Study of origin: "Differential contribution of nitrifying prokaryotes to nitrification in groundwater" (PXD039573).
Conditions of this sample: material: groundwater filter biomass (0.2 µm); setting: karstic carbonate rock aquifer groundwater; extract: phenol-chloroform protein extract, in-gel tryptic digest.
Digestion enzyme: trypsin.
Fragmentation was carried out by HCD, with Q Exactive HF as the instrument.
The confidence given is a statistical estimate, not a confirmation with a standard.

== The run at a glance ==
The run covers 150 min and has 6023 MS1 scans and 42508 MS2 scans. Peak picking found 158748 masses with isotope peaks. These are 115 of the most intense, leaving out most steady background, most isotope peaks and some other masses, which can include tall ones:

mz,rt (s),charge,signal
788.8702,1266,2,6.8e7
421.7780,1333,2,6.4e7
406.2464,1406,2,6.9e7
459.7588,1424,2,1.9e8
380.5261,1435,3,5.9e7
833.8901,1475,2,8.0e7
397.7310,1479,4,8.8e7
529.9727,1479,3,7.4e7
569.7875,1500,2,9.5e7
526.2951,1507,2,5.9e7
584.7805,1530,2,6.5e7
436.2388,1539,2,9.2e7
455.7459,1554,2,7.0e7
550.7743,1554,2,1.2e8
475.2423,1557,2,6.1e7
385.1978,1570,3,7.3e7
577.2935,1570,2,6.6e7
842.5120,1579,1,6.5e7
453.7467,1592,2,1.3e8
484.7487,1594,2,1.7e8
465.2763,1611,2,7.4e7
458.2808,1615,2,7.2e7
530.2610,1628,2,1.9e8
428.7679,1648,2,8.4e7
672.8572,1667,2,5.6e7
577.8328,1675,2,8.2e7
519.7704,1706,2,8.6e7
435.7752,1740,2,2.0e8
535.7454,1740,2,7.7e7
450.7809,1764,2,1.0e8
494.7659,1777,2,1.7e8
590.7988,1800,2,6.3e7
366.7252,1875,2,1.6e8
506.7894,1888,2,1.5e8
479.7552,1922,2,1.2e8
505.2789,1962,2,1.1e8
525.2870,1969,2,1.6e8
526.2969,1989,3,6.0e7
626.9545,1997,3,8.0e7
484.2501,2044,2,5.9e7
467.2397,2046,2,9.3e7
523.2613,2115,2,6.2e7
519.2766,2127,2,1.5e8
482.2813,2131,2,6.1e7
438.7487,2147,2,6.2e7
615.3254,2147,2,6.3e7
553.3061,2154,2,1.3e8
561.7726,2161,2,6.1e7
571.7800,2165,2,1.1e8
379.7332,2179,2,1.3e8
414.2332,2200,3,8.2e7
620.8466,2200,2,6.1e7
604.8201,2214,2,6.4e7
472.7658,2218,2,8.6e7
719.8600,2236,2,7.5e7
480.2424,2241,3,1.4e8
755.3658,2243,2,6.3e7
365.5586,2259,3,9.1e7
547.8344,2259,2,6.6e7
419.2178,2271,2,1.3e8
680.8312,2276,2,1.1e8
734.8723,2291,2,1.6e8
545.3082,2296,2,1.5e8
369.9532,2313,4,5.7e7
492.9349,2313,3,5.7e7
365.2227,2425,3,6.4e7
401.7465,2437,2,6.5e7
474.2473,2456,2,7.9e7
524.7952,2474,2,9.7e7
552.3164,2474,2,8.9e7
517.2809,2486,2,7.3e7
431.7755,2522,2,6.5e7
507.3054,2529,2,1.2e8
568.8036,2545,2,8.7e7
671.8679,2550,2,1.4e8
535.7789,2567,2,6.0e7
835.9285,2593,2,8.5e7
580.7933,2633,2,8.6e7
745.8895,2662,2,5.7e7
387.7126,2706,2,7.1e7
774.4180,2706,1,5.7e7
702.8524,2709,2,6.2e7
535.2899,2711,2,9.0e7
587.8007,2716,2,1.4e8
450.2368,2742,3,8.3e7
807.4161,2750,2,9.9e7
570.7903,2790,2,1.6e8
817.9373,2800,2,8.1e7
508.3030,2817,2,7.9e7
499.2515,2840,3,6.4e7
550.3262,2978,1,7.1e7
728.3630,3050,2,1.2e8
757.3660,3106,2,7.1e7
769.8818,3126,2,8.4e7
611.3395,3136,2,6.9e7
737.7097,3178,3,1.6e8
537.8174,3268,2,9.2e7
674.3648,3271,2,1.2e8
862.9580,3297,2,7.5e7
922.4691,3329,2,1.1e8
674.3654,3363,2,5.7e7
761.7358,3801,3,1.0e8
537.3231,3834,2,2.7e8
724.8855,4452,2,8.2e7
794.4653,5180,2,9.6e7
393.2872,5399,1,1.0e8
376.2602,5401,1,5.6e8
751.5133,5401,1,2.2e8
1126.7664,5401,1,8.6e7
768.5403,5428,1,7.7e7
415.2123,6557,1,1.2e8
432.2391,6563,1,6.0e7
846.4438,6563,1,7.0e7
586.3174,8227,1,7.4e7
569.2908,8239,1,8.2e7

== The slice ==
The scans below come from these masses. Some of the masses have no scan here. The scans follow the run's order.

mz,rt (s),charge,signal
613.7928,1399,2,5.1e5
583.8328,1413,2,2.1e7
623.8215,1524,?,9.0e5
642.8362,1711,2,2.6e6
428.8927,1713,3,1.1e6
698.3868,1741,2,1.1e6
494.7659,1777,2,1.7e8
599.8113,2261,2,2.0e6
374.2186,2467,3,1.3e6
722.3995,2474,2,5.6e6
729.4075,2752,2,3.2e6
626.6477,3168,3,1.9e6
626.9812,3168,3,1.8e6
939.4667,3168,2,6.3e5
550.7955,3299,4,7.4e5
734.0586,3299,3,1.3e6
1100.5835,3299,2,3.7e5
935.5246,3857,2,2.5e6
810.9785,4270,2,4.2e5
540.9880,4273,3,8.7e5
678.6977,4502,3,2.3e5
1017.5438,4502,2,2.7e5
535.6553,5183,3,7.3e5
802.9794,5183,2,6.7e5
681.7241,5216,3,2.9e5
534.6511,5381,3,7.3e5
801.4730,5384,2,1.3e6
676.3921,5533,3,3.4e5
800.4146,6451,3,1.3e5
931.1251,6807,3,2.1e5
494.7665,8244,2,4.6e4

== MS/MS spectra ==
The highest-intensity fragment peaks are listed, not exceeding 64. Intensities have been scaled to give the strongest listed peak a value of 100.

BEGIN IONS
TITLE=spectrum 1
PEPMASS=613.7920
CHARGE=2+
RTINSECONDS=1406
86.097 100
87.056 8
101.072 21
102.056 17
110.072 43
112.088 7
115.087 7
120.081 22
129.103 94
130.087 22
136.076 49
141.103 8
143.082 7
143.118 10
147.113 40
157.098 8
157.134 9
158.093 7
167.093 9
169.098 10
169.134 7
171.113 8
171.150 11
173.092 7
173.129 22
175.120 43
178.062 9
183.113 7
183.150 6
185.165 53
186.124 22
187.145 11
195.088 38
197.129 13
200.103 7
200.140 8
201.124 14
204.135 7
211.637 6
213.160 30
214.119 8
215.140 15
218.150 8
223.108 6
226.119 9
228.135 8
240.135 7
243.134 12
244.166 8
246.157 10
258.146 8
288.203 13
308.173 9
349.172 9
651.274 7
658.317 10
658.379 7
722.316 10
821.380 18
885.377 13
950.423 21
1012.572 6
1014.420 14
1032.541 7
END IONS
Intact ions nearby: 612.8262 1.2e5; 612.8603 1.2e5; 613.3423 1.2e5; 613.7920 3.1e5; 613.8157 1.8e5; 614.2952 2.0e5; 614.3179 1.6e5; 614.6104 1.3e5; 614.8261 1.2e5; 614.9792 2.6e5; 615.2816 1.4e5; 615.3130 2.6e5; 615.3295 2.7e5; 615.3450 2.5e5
Peak labels: 86.097 = L/I immonium; 102.056 = E immonium; 112.088 = R-NH3 immonium; 136.076 = Y immonium; 158.093 = y1-NH3; 175.120 = y1; 185.165 = a2; 213.160 = b2; 246.157 = y2; 651.274 = y5; 658.317 = y6-CH4SO; 722.316 = y6; 821.380 = y7-CH4SO; 885.377 = y7; 950.423 = y8-CH4SO; 1014.420 = y8
ID: VLEYAM(ox)EEAR
Assignment confidence: near certain, 99%
Also possible: -

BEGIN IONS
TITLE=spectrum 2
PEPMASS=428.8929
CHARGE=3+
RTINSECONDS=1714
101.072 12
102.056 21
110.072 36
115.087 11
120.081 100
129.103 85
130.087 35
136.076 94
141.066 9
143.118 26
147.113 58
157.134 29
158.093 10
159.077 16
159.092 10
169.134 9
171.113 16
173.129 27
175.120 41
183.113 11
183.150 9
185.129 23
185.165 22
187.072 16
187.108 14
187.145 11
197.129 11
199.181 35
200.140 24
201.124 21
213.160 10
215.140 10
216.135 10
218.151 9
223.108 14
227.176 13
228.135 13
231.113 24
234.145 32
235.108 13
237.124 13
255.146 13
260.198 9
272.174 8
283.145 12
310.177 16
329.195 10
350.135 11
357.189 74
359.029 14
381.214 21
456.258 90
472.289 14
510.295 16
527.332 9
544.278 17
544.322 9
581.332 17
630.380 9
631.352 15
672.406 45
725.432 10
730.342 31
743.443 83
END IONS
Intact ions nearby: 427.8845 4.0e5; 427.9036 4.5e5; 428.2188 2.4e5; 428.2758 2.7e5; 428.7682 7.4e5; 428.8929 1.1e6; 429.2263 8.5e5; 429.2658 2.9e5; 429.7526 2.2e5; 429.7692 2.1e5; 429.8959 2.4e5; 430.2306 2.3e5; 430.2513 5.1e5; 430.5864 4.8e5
Peak labels: 102.056 = E immonium; 120.081 = F immonium; 129.103 = y1-H2O; 130.087 = y1-NH3; 136.076 = Y immonium; 147.113 = y1; 216.135 = y2-H2O; 234.145 = y2; 329.195 = a3; 350.135 = internal-GEY; 357.189 = b3; 381.214 = y3; 456.258 = b4; 544.278 = y4; 730.342 = y6
ID: RAEVVGEYFSK
Assignment confidence: near certain, 98%
Also possible: -

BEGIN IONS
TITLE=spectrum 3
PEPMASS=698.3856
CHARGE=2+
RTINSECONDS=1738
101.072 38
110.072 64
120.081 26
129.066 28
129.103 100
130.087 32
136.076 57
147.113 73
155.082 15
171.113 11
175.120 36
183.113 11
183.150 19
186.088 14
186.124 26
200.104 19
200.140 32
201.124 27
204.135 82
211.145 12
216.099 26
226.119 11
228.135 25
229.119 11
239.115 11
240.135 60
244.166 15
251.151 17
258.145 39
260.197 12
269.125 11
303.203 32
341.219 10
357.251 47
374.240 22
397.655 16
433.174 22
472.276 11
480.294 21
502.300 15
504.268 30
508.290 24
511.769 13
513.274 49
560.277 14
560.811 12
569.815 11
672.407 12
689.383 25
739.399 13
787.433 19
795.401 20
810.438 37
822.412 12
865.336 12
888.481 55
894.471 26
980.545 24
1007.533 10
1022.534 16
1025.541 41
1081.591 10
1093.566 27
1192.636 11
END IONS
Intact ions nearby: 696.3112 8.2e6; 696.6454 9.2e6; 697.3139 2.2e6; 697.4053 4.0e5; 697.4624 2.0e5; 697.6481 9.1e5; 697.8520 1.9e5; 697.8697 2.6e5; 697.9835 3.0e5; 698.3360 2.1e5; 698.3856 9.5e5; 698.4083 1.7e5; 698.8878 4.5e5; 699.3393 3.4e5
Peak labels: 101.072 = Q immonium; 110.072 = H immonium; 129.103 = y1-H2O; 130.087 = y1-NH3; 147.113 = y1; 171.113 = internal-AV; 183.113 = internal-SL-H2O; 186.124 = y2-H2O; 200.104 = internal-QA; 200.140 = internal-VQ-CO; 201.124 = internal-SL; 204.135 = y2; 228.135 = internal-VQ; 239.115 = internal-HT; 240.135 = b3-H2O; 251.151 = internal-LH; 258.145 = b3; 303.203 = y3; 374.240 = y4; 480.294 = a5; 502.300 = y5; 504.268 = y10-H2O^2+; 508.290 = b5; 511.769 = b10^2+; 513.274 = y10^2+; 560.811 = y11-H2O^2+; 569.815 = y11^2+; 672.407 = y7; 689.383 = precursor-H2O^2+; 787.433 = y8; 795.401 = b8; 888.481 = y9; 894.471 = b9; 1007.533 = y10-H2O; 1022.534 = b10; 1025.541 = y10; 1093.566 = b11; 1192.636 = b12
ID: GSLLHTDAVQAVGK
Assignment confidence: toss-up, 50%
Also possible: GSILHTDAVQAVGK, toss-up, 50%

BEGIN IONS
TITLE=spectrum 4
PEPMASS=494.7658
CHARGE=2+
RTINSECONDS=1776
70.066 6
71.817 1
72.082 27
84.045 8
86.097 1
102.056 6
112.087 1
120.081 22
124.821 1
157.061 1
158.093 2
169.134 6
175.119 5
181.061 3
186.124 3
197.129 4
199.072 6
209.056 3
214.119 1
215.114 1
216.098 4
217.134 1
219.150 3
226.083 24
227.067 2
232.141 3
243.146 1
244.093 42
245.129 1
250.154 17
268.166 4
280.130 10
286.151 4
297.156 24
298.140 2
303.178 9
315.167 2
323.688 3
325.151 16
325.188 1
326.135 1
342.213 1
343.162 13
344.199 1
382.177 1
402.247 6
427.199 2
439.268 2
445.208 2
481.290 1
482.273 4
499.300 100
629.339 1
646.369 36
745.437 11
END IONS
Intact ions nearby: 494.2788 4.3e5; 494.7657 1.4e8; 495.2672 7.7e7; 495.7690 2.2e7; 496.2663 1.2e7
Peak labels: 70.066 = P immonium; 72.082 = V immonium; 84.045 = E-H2O immonium; 102.056 = a1; 112.087 = R-NH3 immonium; 120.081 = F immonium; 158.093 = y1-NH3; 169.134 = internal-PV-CO; 175.119 = y1; 186.124 = internal-NV-CO; 197.129 = internal-PV; 214.119 = internal-NV; 215.114 = y2-NH3; 216.098 = a2; 217.134 = internal-FP-CO; 226.083 = b2-H2O; 227.067 = b2-NH3; 232.141 = y2; 244.093 = b2; 245.129 = internal-FP; 250.154 = y5^2+; 268.166 = internal-PVA; 286.151 = y3-NH3; 303.178 = y3; 315.167 = a3; 323.688 = y6^2+; 325.151 = b3-H2O; 325.188 = internal-PVAG; 326.135 = b3-NH3; 343.162 = b3; 344.199 = internal-VFP; 402.247 = y4; 482.273 = y5-NH3; 499.300 = y5; 629.339 = y6-NH3; 646.369 = y6; 745.437 = y7
ID: ENVFPVAGR
Assignment confidence: likely, 75%
Also possible: other, long shot, 25%

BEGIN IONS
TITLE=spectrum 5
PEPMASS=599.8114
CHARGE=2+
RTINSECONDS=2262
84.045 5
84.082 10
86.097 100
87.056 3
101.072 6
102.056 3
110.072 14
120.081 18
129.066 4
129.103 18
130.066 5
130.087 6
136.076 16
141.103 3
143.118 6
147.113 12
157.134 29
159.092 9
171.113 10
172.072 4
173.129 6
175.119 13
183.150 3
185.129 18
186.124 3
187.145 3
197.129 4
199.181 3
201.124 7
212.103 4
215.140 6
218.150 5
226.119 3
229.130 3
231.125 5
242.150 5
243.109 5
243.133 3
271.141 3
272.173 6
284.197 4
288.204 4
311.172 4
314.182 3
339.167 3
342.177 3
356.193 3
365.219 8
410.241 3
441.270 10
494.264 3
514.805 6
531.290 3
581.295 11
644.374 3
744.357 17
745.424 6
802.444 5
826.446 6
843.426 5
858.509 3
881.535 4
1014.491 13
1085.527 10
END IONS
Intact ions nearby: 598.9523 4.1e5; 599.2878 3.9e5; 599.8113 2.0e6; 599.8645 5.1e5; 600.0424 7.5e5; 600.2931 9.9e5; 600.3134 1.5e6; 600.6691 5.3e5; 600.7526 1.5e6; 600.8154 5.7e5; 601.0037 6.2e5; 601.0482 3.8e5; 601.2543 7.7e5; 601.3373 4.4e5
Peak labels: 84.045 = E-H2O immonium; 84.082 = K-NH3 immonium; 86.097 = L/I immonium; 87.056 = N immonium; 101.072 = internal-AG-CO; 102.056 = E immonium; 120.081 = F immonium; 129.066 = internal-AG; 129.103 = y1-H2O; 130.087 = y1-NH3; 136.076 = Y immonium; 147.113 = y1; 157.134 = a2; 172.072 = internal-GN; 185.129 = b2; 201.124 = y2-NH3; 218.150 = y2; 242.150 = b3; 243.109 = internal-AGN; 271.141 = internal-GNV; 339.167 = b4-NH3; 342.177 = internal-AGNV; 356.193 = b4; 365.219 = y3; 494.264 = y4; 581.295 = y5; 744.357 = y6; 843.426 = y7; 1014.491 = y9; 1085.527 = y10
ID: IAGNVYSEFAK
Assignment confidence: near certain, 99%
Also possible: -

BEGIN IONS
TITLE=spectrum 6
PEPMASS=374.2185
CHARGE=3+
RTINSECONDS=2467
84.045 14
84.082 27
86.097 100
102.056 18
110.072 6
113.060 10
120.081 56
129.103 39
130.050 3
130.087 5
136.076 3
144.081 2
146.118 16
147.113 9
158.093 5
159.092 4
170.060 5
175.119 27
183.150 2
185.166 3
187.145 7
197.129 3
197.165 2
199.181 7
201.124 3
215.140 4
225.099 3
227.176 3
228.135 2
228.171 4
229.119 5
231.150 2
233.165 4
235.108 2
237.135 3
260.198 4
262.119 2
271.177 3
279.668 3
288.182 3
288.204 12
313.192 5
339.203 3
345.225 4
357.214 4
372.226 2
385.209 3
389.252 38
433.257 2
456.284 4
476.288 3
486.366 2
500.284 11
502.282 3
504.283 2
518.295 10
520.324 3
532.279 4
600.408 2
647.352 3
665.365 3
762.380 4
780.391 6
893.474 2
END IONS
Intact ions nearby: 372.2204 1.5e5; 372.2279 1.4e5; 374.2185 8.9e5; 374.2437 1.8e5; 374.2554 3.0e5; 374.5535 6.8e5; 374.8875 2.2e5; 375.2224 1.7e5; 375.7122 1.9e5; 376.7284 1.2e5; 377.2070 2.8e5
Peak labels: nothing assigned
ID: none found

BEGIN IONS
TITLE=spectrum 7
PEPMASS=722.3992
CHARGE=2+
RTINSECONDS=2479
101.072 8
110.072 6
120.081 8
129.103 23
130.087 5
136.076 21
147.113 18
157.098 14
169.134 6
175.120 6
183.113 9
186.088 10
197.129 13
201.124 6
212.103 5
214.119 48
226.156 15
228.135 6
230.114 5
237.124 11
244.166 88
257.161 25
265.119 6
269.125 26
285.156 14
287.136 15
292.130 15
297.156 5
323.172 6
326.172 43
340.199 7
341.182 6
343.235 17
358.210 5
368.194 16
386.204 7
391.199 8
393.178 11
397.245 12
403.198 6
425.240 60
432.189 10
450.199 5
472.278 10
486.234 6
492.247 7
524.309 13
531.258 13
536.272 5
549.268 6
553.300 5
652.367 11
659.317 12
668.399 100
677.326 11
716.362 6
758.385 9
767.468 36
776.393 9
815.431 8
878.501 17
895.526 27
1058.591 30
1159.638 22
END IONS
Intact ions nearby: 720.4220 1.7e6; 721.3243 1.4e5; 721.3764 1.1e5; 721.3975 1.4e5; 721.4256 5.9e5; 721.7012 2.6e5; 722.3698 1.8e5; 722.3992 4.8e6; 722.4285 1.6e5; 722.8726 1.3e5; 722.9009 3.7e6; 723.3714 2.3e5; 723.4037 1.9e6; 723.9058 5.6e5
Peak labels: 101.072 = Q immonium; 129.103 = a2; 130.087 = y1-NH3; 136.076 = Y immonium; 147.113 = y1; 157.098 = b2; 169.134 = internal-VP-CO; 186.088 = internal-GGA; 197.129 = internal-VP; 212.103 = internal-GAT-H2O; 214.119 = b3; 226.156 = y2-H2O; 228.135 = internal-QV; 230.114 = internal-GAT; 237.124 = internal-TY-CO; 244.166 = y2; 257.161 = a4; 265.119 = internal-TY; 285.156 = b4; 287.136 = internal-GGAT; 292.130 = internal-YQ; 326.172 = internal-PVE; 343.235 = y3; 358.210 = a5; 368.194 = b5-H2O; 386.204 = b5; 391.199 = internal-YQV; 393.178 = internal-TYQ; 425.240 = internal-VPVE; 472.278 = y4; 492.247 = internal-TYQV; 531.258 = b6-H2O; 549.268 = b6; 659.317 = b7-H2O; 668.399 = y6; 677.326 = b7; 758.385 = b8-H2O; 767.468 = y7; 776.393 = b8; 878.501 = y8-NH3; 895.526 = y8; 1058.591 = y9; 1159.638 = y10
ID: VGGATYQVPVEVPK
Assignment confidence: near certain, 99%
Also possible: -

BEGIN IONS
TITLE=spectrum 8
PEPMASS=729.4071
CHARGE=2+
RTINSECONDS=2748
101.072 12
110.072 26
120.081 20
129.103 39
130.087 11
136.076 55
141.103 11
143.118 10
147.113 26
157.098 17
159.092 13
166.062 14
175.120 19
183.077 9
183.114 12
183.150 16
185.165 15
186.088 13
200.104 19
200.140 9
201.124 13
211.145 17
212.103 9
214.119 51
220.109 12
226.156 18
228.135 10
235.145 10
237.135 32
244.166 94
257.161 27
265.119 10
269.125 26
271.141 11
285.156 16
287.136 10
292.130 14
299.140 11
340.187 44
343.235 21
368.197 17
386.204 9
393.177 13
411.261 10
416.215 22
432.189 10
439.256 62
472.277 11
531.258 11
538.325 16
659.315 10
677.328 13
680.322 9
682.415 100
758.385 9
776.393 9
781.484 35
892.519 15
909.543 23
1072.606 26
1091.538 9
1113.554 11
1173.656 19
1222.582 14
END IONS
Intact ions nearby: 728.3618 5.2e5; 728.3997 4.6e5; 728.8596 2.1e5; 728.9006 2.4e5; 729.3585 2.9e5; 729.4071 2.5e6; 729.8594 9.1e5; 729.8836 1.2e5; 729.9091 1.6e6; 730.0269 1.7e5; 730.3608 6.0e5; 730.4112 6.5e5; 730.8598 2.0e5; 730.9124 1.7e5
Peak labels: 101.072 = Q immonium; 129.103 = a2; 130.087 = y1-NH3; 136.076 = Y immonium; 147.113 = y1; 157.098 = b2; 186.088 = internal-GGA; 200.140 = internal-QV-CO; 214.119 = b3; 226.156 = y2-H2O; 228.135 = internal-QV; 244.166 = y2; 257.161 = a4; 265.119 = internal-TY; 285.156 = b4; 287.136 = internal-GGAT; 292.130 = internal-YQ; 340.187 = internal-PVE(me); 343.235 = y3; 368.197 = b5-H2O; 386.204 = b5; 393.177 = internal-TYQ; 439.256 = internal-VPVE(me); 531.258 = b6-H2O; 659.315 = b7-H2O; 677.328 = b7; 682.415 = y6; 758.385 = b8-H2O; 776.393 = b8; 781.484 = y7; 892.519 = y8-NH3; 909.543 = y8; 1072.606 = y9; 1173.656 = y10
ID: VGGATYQVPVE(me)VPK
Assignment confidence: toss-up, 45%
Also possible: other, toss-up, 55%

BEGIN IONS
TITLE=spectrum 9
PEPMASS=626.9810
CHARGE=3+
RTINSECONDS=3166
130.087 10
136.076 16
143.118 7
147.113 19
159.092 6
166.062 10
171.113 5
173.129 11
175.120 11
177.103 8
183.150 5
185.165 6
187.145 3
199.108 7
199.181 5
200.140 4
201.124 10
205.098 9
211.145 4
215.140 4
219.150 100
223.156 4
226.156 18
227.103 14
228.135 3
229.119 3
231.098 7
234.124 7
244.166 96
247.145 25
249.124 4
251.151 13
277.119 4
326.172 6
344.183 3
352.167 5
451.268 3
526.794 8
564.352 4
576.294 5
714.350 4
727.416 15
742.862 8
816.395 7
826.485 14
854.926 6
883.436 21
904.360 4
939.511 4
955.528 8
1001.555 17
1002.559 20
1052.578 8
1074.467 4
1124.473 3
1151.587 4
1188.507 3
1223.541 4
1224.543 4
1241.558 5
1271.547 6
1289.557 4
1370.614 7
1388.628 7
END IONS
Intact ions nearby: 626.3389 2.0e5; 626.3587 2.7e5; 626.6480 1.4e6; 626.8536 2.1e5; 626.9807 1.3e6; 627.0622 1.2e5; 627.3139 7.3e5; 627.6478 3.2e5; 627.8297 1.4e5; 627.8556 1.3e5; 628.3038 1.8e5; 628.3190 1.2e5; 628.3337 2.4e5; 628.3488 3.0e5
Peak labels: 130.087 = y1-NH3; 143.118 = internal-GI-CO; 147.113 = y1; 171.113 = internal-GI; 173.129 = internal-TV-CO; 177.103 = internal-FG-CO; 200.140 = internal-IN-CO; 201.124 = internal-TV; 205.098 = internal-FG; 219.150 = a2; 226.156 = y2-H2O; 228.135 = internal-IN; 244.166 = y2; 247.145 = b2; 249.124 = internal-FE-CO; 277.119 = internal-FE; 352.167 = internal-FGF; 576.294 = y11^2+; 714.350 = y13^2+; 742.862 = y14^2+; 816.395 = y15^2+; 1151.587 = y11
ID: FVFGFEGDNHGINTVPK with an M+1 precursor
Assignment confidence: very likely, 90%
Also possible: -

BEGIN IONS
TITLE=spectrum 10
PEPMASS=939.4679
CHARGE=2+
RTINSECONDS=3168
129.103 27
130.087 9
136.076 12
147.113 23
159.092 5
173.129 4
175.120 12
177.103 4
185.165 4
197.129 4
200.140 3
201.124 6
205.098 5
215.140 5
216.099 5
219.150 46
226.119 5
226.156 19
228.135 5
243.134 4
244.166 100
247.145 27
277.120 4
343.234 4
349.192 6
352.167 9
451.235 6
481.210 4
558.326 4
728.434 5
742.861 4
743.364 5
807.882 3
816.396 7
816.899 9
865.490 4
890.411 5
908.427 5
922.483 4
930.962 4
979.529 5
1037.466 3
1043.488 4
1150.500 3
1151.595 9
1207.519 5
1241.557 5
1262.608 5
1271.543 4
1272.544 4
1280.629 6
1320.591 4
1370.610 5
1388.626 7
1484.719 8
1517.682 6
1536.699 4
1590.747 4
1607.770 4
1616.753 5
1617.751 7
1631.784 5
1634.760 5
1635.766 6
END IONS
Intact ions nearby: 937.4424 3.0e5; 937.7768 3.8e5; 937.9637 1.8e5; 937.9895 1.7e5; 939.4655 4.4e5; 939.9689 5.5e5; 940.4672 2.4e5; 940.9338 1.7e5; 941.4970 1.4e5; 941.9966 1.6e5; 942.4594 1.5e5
Peak labels: 129.103 = y1-H2O; 130.087 = y1-NH3; 147.113 = y1; 173.129 = internal-TV-CO; 177.103 = internal-FG-CO; 197.129 = internal-VP; 200.140 = internal-IN-CO; 201.124 = internal-TV; 205.098 = internal-FG; 216.099 = internal-NT; 219.150 = a2; 226.156 = y2-H2O; 228.135 = internal-IN; 244.166 = y2; 247.145 = b2; 277.120 = internal-FE; 343.234 = y3; 352.167 = internal-FGF; 451.235 = b4; 481.210 = internal-FGFE; 558.326 = y5; 728.434 = y7; 742.861 = y14^2+; 743.364 = y14^2+ isotope; 807.882 = y15-NH3^2+; 816.396 = y15^2+; 816.899 = y15^2+ isotope; 865.490 = y8; 979.529 = y9; 1150.500 = b10; 1207.519 = b11; 1262.608 = y12-H2O; 1280.629 = y12; 1484.719 = y14; 1517.682 = b14-H2O; 1616.753 = b15-H2O; 1617.751 = b15-NH3; 1631.784 = y15; 1634.760 = b15; 1635.766 = b15 isotope
ID: FVFGFEGDNHGINTVPK
Assignment confidence: near certain, 99%
Also possible: -

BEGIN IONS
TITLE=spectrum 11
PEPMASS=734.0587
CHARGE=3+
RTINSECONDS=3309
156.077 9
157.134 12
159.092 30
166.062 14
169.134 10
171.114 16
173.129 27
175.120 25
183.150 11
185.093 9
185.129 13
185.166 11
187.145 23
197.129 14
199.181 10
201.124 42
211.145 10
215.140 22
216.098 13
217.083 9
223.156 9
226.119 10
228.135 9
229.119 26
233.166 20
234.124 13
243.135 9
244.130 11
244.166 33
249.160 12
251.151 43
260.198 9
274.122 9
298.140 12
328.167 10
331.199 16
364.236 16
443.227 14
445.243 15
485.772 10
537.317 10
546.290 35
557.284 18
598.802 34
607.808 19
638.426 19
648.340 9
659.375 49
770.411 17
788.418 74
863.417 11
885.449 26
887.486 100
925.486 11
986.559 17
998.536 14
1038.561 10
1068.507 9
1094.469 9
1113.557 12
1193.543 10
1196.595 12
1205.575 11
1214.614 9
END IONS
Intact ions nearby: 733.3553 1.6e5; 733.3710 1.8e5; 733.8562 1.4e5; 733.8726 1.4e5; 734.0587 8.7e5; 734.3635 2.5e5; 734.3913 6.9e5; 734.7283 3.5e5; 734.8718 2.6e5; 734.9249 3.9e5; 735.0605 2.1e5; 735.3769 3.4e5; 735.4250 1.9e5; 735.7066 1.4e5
Peak labels: 173.129 = internal-TV-CO; 185.093 = internal-SP; 187.145 = internal-IT-CO; 197.129 = internal-IT-H2O; 201.124 = internal-TV; 215.140 = internal-IT; 216.098 = internal-TN; 217.083 = internal-DT; 223.156 = a2; 229.119 = internal-DI; 243.135 = internal-EI; 244.130 = internal-KD; 244.166 = y2; 251.151 = b2; 331.199 = y3; 364.236 = b3; 443.227 = b7^2+; 445.243 = y4; 546.290 = y5; 557.284 = b9^2+; 598.802 = b10-H2O^2+; 607.808 = b10^2+; 648.340 = b11-H2O^2+; 659.375 = y6; 788.418 = y7; 885.449 = b7; 887.486 = y8; 986.559 = y9; 998.536 = b8; 1113.557 = b9; 1196.595 = b10-H2O; 1214.614 = b10
ID: IHLKDYDIDTVVEITNSPK
Assignment confidence: near certain, 99%
Also possible: -

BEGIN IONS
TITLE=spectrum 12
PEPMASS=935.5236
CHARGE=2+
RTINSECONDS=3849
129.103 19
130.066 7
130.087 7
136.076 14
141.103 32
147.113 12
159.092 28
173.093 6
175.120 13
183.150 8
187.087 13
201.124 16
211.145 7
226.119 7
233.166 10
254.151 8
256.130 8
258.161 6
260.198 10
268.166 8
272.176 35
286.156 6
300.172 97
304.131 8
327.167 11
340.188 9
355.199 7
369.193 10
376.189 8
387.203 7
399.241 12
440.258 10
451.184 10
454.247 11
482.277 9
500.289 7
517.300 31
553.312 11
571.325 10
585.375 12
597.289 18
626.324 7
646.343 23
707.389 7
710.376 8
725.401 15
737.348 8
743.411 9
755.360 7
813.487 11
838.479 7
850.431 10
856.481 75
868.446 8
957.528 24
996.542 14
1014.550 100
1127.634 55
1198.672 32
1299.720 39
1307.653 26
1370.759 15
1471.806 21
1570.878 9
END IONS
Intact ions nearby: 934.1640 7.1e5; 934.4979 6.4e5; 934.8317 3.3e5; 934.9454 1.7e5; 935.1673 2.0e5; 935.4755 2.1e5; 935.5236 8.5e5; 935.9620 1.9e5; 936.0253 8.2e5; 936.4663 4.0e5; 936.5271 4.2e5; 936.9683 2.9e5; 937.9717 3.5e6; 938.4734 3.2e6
Peak labels: 129.103 = y1-H2O; 130.087 = y1-NH3; 147.113 = y1; 159.092 = W immonium; 173.093 = internal-TA; 183.150 = internal-PI-CO; 201.124 = internal-VT; 211.145 = internal-PI; 256.130 = internal-GTP; 258.161 = internal-WV-CO; 260.198 = y2; 272.176 = a2; 286.156 = internal-WV; 300.172 = b2; 340.188 = internal-PIE; 369.193 = internal-WVT-H2O; 387.203 = internal-WVT; 399.241 = b3; 482.277 = b4-H2O; 500.289 = b4; 517.300 = y5; 553.312 = b5-H2O; 571.325 = b5; 597.289 = internal-PIEGAE; 646.343 = y6; 725.401 = b7-H2O; 743.411 = b7; 838.479 = b8-H2O; 957.528 = y9; 1127.634 = y11; 1198.672 = y12; 1299.720 = y13; 1370.759 = y14; 1471.806 = y15; 1570.878 = y16
ID: LWVTATAIGTPIEGAEIK
Assignment confidence: likely, 75%
Also possible: other, long shot, 25%

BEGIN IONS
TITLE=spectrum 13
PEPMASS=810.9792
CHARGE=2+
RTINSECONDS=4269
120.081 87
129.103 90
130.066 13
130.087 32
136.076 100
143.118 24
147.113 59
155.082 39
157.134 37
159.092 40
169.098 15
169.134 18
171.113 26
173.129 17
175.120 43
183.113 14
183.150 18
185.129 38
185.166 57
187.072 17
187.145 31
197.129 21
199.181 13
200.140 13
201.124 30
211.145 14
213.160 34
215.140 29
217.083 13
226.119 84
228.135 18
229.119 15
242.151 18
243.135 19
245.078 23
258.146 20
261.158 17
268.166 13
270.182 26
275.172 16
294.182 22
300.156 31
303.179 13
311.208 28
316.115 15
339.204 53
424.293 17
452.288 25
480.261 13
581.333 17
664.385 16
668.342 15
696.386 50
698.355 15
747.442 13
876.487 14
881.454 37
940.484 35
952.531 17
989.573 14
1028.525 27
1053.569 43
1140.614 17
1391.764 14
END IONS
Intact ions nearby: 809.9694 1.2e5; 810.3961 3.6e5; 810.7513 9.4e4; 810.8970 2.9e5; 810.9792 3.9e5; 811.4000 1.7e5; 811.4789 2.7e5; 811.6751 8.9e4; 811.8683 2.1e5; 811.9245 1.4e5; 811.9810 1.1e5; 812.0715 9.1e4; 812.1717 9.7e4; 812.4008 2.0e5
Peak labels: 129.103 = y1-H2O; 130.087 = y1-NH3; 136.076 = Y immonium; 147.113 = y1; 199.181 = a2; 226.119 = internal-PGA; 242.151 = internal-GAL; 258.146 = y2-NH3; 268.166 = internal-IPG; 275.172 = y2; 339.204 = internal-IPGA; 424.293 = a5; 452.288 = b5; 581.333 = internal-PGALLE; 664.385 = y12-CH4SO^2+; 696.386 = y12^2+; 698.355 = y5; 747.442 = y6-CH4SO; 876.487 = y7-CH4SO; 940.484 = y7; 989.573 = y8-CH4SO; 1053.569 = y8; 1391.764 = y12
ID: LIPGALLELM(ox)YIQK with an M+3 precursor
Assignment confidence: near certain, 99%
Also possible: -

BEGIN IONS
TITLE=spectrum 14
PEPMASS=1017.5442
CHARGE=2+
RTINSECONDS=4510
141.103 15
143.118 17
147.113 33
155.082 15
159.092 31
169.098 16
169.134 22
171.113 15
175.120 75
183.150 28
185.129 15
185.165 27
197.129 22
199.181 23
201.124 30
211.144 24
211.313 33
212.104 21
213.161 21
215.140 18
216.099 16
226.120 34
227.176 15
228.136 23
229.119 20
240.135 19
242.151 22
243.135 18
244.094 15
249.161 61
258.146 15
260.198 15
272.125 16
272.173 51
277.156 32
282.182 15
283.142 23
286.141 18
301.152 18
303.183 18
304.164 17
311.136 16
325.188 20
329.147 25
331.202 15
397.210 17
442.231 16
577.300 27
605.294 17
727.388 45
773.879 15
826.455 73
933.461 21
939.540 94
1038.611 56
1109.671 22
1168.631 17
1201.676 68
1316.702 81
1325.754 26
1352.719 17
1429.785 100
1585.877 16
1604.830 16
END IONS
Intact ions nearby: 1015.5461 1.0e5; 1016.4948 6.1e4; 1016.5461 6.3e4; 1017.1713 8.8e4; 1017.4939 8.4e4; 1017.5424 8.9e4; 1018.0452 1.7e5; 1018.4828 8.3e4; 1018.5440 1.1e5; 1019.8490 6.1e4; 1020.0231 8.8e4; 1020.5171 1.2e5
Peak labels: 143.118 = internal-LG-CO; 171.113 = internal-LG; 175.120 = y1; 183.150 = internal-IP-CO; 185.165 = internal-VL-CO; 201.124 = internal-LD-CO; 211.144 = internal-IP; 213.161 = internal-VL; 228.136 = internal-NI; 229.119 = internal-LD; 249.161 = a2; 272.125 = internal-DGV; 272.173 = y2; 277.156 = b2; 286.141 = internal-LGD; 325.188 = internal-NIP; 329.147 = internal-GDGV; 577.300 = a6; 605.294 = b6; 727.388 = y6; 826.455 = y7; 939.540 = y8; 1038.611 = y9; 1201.676 = y10; 1316.702 = y11; 1429.785 = y12; 1585.877 = y14
ID: YLGDGVLDYVIVNNNIPR
Assignment confidence: near certain, 99%
Also possible: -

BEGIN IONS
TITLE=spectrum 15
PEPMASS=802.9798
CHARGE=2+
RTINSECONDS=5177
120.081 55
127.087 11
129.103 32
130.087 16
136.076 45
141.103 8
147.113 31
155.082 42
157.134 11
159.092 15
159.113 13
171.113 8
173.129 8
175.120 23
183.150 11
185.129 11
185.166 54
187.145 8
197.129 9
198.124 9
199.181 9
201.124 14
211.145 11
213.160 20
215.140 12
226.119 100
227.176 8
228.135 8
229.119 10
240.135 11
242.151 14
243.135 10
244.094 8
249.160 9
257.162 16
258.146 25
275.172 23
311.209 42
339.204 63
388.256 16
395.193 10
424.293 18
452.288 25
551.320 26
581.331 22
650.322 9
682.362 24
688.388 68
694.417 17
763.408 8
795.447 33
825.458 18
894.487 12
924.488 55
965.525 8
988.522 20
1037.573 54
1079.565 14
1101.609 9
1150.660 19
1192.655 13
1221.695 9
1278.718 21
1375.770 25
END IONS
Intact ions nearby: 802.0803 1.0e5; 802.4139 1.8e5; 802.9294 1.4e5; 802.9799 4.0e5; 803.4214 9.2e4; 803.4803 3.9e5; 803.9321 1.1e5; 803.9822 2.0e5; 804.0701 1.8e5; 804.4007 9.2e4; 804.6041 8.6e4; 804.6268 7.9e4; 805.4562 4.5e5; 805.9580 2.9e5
Peak labels: 129.103 = y1-H2O; 130.087 = y1-NH3; 136.076 = Y immonium; 147.113 = y1; 199.181 = a2; 226.119 = internal-PGA; 227.176 = b2; 242.151 = internal-GAL; 257.162 = y2-H2O; 258.146 = y2-NH3; 275.172 = y2; 339.204 = internal-IPGA; 388.256 = y3; 424.293 = a5; 452.288 = b5; 551.320 = y4; 581.331 = internal-PGALLE; 682.362 = y5; 688.388 = y12^2+; 795.447 = y6; 924.488 = y7; 1037.573 = y8; 1150.660 = y9; 1221.695 = y10; 1278.718 = y11; 1375.770 = y12
ID: LIPGALLELMYIQK with an M+3 precursor
Assignment confidence: near certain, 99%
Also possible: -

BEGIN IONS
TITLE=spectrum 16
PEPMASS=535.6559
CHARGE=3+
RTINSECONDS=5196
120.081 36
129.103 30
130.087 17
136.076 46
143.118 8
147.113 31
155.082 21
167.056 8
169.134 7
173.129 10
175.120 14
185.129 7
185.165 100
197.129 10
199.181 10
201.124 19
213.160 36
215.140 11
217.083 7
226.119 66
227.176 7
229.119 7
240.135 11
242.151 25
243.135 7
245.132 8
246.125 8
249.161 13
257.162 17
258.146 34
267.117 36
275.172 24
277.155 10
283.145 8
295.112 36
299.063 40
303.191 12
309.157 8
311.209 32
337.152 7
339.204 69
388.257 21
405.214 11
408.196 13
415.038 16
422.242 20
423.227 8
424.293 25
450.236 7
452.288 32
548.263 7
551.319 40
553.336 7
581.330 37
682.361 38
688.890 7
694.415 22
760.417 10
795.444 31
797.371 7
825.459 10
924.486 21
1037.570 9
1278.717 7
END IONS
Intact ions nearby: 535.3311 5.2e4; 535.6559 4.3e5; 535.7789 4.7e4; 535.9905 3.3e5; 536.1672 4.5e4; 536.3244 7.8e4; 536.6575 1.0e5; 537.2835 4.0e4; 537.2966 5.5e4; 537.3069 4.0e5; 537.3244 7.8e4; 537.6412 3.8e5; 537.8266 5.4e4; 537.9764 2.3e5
Peak labels: 129.103 = y1-H2O; 130.087 = y1-NH3; 136.076 = Y immonium; 147.113 = y1; 199.181 = a2; 226.119 = internal-PGA; 227.176 = b2; 242.151 = internal-GAL; 257.162 = y2-H2O; 258.146 = y2-NH3; 275.172 = y2; 339.204 = internal-IPGA; 388.257 = y3; 405.214 = internal-YIQ; 408.196 = internal-LMY; 424.293 = a5; 452.288 = b5; 551.319 = y4; 581.330 = internal-PGALLE; 682.361 = y5; 795.444 = y6; 924.486 = y7; 1037.570 = y8; 1278.717 = y11
ID: LIPGALLELMYIQK with an M+3 precursor
Assignment confidence: near certain, 99%
Also possible: -

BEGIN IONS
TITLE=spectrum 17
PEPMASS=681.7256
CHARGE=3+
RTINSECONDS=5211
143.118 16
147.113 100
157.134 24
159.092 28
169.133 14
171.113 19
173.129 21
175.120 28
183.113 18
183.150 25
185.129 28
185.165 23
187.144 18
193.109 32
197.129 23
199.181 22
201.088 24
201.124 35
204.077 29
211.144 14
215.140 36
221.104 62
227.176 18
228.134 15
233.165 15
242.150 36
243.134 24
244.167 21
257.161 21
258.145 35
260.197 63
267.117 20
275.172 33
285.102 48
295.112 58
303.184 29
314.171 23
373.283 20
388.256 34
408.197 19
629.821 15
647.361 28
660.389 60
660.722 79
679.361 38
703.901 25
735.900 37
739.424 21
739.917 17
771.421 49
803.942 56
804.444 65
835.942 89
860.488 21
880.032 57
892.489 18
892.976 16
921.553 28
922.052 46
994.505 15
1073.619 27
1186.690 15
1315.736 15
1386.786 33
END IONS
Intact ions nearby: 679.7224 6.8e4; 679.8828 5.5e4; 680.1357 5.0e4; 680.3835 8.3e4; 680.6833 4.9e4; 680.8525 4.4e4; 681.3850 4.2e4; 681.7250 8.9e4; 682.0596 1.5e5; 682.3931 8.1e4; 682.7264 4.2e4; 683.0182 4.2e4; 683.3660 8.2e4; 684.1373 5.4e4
Peak labels: 147.113 = y1; 187.144 = y3^2+; 221.104 = b2-CH4SO; 260.197 = y2; 285.102 = b2; 314.171 = internal-ALE; 373.283 = y3; 629.821 = b10^2+; 660.389 = precursor-CH4SO^3+; 660.722 = precursor-CH4SO^3+ isotope; 679.361 = b11^2+; 735.900 = b12^2+; 771.421 = b13^2+; 835.942 = b14^2+; 880.032 = y15^2+; 892.489 = b15^2+
ID: HM(ox)ALELFRPFVIAELIK
Assignment confidence: near certain, 98%
Also possible: -

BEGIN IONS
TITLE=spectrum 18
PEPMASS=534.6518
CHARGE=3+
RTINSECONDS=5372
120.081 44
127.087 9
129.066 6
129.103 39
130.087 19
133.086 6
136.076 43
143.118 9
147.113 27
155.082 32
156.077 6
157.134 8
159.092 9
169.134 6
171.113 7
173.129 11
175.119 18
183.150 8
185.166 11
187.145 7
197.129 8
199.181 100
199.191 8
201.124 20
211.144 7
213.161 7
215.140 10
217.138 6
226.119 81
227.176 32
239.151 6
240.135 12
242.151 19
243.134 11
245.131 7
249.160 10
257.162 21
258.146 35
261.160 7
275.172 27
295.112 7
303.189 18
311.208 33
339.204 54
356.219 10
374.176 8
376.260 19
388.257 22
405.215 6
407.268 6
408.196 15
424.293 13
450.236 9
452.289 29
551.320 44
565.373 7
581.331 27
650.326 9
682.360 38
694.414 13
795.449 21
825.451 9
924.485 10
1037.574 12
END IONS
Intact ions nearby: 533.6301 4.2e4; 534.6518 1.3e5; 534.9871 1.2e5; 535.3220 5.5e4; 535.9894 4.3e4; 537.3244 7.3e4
Peak labels: 129.103 = y1-H2O; 130.087 = y1-NH3; 136.076 = Y immonium; 147.113 = y1; 199.181 = a2; 226.119 = internal-PGA; 227.176 = b2; 242.151 = internal-GAL; 257.162 = y2-H2O; 258.146 = y2-NH3; 275.172 = y2; 339.204 = internal-IPGA; 356.219 = internal-LLE; 374.176 = internal-ELM; 388.257 = y3; 405.215 = internal-YIQ; 408.196 = internal-LMY; 424.293 = a5; 452.289 = b5; 551.320 = y4; 565.373 = b6; 581.331 = internal-PGALLE; 682.360 = y5; 795.449 = y6; 924.485 = y7; 1037.574 = y8
ID: LIPGALLELMYIQK
Assignment confidence: near certain, 99%
Also possible: -

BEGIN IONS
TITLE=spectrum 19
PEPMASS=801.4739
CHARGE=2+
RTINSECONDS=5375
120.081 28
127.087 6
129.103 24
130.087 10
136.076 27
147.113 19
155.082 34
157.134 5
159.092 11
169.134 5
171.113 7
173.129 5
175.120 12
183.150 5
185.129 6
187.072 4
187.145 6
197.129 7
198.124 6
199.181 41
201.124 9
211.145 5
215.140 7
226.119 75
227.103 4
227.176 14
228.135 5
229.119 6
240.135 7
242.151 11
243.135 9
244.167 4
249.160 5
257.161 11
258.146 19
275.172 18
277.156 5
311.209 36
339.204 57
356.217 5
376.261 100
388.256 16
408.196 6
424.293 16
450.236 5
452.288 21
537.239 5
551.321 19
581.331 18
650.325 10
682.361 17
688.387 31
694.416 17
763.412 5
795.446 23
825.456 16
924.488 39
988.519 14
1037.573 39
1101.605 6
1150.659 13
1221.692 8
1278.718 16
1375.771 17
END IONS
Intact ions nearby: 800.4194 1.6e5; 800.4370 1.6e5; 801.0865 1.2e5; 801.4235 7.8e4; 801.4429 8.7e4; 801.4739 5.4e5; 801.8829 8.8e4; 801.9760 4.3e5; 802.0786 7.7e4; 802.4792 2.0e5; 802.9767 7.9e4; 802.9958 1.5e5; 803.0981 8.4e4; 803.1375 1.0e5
The same neutral mass as scan 18, in a different charge state and at about the same time. Shared peaks include that scan's y1, y2, y3, y4, y5, y6, y7 and y8.
Peak labels: 129.103 = y1-H2O; 130.087 = y1-NH3; 136.076 = Y immonium; 147.113 = y1; 199.181 = a2; 226.119 = internal-PGA; 227.176 = b2; 242.151 = internal-GAL; 257.161 = y2-H2O; 258.146 = y2-NH3; 275.172 = y2; 339.204 = internal-IPGA; 356.217 = internal-LLE; 388.256 = y3; 408.196 = internal-LMY; 424.293 = a5; 452.288 = b5; 537.239 = internal-ELMY; 551.321 = y4; 581.331 = internal-PGALLE; 682.361 = y5; 688.387 = y12^2+; 795.446 = y6; 924.488 = y7; 1037.573 = y8; 1150.659 = y9; 1221.692 = y10; 1278.718 = y11; 1375.771 = y12
ID: LIPGALLELMYIQK
Assignment confidence: near certain, 99%
Also possible: -

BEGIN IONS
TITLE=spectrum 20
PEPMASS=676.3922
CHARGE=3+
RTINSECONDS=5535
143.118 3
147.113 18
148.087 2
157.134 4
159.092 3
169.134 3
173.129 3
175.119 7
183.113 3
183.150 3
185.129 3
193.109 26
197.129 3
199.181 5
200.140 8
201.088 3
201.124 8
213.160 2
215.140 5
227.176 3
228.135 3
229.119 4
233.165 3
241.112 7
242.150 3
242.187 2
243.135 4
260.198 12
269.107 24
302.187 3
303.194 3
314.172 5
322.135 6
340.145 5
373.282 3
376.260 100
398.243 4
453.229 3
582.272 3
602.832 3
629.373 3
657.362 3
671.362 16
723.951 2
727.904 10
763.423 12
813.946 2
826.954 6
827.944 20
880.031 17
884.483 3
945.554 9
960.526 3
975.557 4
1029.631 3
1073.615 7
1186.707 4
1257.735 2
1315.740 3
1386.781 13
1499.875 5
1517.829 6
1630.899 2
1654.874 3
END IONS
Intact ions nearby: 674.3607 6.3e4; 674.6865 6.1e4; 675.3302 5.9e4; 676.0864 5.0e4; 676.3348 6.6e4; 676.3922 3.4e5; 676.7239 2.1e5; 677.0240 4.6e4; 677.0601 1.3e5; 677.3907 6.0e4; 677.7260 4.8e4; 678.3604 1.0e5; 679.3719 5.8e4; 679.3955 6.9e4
Relative to scan 17, this peptide measures about 16.00 Da lighter. Recurring here: that scan's y1, y2, y3 and y15^2+. Shifted by that mass, divided by the ion's charge: that scan's b2 to 269.107, b11^2+ to 671.362, b12^2+ to 727.904, b13^2+ to 763.423, b14^2+ to 827.944.
Peak labels: 147.113 = y1; 241.112 = a2; 242.187 = y2-H2O; 260.198 = y2; 269.107 = b2; 314.172 = internal-ALE; 322.135 = b3-H2O; 340.145 = b3; 373.282 = y3; 453.229 = b4; 582.272 = b5; 657.362 = internal-PFVIAE; 671.362 = b11^2+; 727.904 = b12^2+; 763.423 = b13^2+; 827.944 = b14^2+; 880.031 = y15^2+; 884.483 = b15^2+; 945.554 = y16^2+; 1029.631 = y9; 1654.874 = b14
ID: HMALELFRPFVIAELIK
Assignment confidence: near certain, 99%
Also possible: -

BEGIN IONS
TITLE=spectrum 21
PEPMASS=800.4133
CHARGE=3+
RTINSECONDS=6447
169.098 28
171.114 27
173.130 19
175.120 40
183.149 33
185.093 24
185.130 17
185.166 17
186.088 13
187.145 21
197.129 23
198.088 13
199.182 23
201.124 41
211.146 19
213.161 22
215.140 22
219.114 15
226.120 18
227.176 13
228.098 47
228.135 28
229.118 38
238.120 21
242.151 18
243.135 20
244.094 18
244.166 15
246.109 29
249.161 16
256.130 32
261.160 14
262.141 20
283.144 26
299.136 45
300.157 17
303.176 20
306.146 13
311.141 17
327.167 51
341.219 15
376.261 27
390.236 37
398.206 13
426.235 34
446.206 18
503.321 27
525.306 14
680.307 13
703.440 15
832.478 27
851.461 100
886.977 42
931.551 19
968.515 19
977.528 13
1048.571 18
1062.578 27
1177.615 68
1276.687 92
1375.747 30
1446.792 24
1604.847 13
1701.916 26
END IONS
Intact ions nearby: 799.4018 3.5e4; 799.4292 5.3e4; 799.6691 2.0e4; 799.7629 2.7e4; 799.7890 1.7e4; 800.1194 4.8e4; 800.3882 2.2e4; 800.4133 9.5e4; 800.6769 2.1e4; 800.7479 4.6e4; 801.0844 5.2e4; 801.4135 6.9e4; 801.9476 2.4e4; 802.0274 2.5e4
Peak labels: 228.098 = b3-H2O; 238.120 = internal-APS-H2O; 242.151 = internal-AAV; 246.109 = b3; 256.130 = internal-APS; 262.141 = y2; 299.136 = b4-H2O; 306.146 = internal-SAF; 327.167 = internal-APSA; 390.236 = y3; 426.235 = internal-PSAAV; 446.206 = b5-H2O; 503.321 = y4; 680.307 = b7-H2O; 703.440 = y6; 832.478 = y7; 851.461 = y16^2+; 886.977 = y17^2+; 931.551 = y8; 968.515 = y18^2+; 1276.687 = y11; 1375.747 = y12; 1446.792 = y13; 1604.847 = y15; 1701.916 = y16
ID: TGSAFYAPSAAVAE(me)MVESIIKDK
Assignment confidence: very likely, 85%
Also possible: other, long shot, 15%

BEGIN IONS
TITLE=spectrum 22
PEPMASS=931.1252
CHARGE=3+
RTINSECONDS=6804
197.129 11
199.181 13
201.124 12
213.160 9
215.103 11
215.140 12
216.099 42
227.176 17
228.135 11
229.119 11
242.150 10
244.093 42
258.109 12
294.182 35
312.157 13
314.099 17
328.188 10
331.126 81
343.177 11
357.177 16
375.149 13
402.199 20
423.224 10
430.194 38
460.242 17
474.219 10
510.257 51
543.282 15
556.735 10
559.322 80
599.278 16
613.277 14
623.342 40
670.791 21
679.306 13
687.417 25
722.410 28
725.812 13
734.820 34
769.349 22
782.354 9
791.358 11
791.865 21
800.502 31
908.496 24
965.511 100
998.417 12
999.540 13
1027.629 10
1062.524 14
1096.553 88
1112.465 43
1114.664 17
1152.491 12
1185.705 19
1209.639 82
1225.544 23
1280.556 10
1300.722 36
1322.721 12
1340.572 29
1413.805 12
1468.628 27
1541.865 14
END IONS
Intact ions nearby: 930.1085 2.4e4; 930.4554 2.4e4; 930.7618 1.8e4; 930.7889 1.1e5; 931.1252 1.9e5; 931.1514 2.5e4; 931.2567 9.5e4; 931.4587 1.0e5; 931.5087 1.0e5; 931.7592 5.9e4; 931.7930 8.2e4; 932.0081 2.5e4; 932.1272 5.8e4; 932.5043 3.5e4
Peak labels: 199.181 = internal-II-CO; 201.124 = internal-IS; 213.160 = internal-VI; 216.099 = internal-TGG; 227.176 = internal-II; 228.135 = internal-NI; 229.119 = internal-ID; 242.150 = internal-QI; 244.093 = internal-DQ; 294.182 = y2; 331.126 = internal-TGGD; 343.177 = internal-GWV; 357.177 = internal-IDQ; 375.149 = internal-MGW; 423.224 = y3; 474.219 = internal-MGWV; 510.257 = y4; 556.735 = b12^2+; 613.277 = b13^2+; 623.342 = y5; 670.791 = b14^2+; 722.410 = y6; 725.812 = b15-H2O^2+; 734.820 = b15^2+; 769.349 = b8; 782.354 = b16-H2O^2+; 791.358 = b16^2+; 791.865 = b16^2+ isotope; 908.496 = y7; 965.511 = y8; 998.417 = b11; 1096.553 = y9; 1112.465 = b12; 1209.639 = y10; 1225.544 = b13; 1322.721 = y11; 1340.572 = b14; 1468.628 = b15
ID: STGGDTHLGGDNIDQIIMGWVISEFK with an M+1 precursor
Assignment confidence: near certain, 99%
Also possible: -

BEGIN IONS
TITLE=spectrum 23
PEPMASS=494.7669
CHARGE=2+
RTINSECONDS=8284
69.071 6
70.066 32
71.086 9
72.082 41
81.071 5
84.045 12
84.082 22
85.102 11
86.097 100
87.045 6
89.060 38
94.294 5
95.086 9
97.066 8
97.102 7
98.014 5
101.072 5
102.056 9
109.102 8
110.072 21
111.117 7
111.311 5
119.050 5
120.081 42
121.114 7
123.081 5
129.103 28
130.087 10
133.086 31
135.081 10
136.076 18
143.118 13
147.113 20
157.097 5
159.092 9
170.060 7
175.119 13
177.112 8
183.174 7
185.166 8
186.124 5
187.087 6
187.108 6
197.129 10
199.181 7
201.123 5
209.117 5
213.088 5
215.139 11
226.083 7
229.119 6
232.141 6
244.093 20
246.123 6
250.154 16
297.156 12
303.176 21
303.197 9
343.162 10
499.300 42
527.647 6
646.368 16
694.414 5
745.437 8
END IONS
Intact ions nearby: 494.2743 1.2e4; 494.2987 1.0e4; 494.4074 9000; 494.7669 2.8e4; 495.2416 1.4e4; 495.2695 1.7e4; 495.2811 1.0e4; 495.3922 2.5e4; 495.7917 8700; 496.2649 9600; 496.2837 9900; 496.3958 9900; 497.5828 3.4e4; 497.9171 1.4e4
Peak labels: 70.066 = P immonium; 72.082 = V immonium; 84.045 = E-H2O immonium; 102.056 = a1; 120.081 = F immonium; 175.119 = y1; 226.083 = b2-H2O; 232.141 = y2; 244.093 = b2; 250.154 = y5^2+; 303.176 = y3; 343.162 = b3; 499.300 = y5; 646.368 = y6; 745.437 = y7
ID: ENVFPVAGR
Assignment confidence: likely, 75%
Also possible: other, long shot, 25%

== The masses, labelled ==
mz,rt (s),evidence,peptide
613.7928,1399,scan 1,VLEYAM(ox)EEAR
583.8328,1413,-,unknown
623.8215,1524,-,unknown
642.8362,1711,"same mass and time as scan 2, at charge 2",RAEVVGEYFSK
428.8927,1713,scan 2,RAEVVGEYFSK
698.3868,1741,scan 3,GSLLHTDAVQAVGK (I or L uncertain)
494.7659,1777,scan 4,ENVFPVAGR (uncertain)
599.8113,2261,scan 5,IAGNVYSEFAK
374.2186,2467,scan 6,unknown
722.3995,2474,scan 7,VGGATYQVPVEVPK
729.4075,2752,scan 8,VGGATYQVPVE(me)VPK (only a guess)
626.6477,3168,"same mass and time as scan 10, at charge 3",FVFGFEGDNHGINTVPK
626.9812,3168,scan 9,FVFGFEGDNHGINTVPK with an M+1 precursor
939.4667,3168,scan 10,FVFGFEGDNHGINTVPK
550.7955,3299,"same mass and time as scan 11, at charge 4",IHLKDYDIDTVVEITNSPK
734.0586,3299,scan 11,IHLKDYDIDTVVEITNSPK
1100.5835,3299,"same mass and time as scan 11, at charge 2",IHLKDYDIDTVVEITNSPK
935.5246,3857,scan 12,LWVTATAIGTPIEGAEIK (uncertain)
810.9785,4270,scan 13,LIPGALLELM(ox)YIQK with an M+3 precursor
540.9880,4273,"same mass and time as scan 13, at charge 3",LIPGALLELM(ox)YIQK with an M+3 precursor
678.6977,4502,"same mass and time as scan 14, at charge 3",YLGDGVLDYVIVNNNIPR
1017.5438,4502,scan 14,YLGDGVLDYVIVNNNIPR
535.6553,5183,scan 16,LIPGALLELMYIQK with an M+3 precursor
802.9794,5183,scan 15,LIPGALLELMYIQK with an M+3 precursor
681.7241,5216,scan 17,HM(ox)ALELFRPFVIAELIK
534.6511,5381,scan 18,LIPGALLELMYIQK
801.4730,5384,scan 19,LIPGALLELMYIQK
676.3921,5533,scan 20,HMALELFRPFVIAELIK
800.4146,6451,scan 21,TGSAFYAPSAAVAE(me)MVESIIKDK
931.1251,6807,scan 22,STGGDTHLGGDNIDQIIMGWVISEFK with an M+1 precursor
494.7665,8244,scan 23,ENVFPVAGR (uncertain)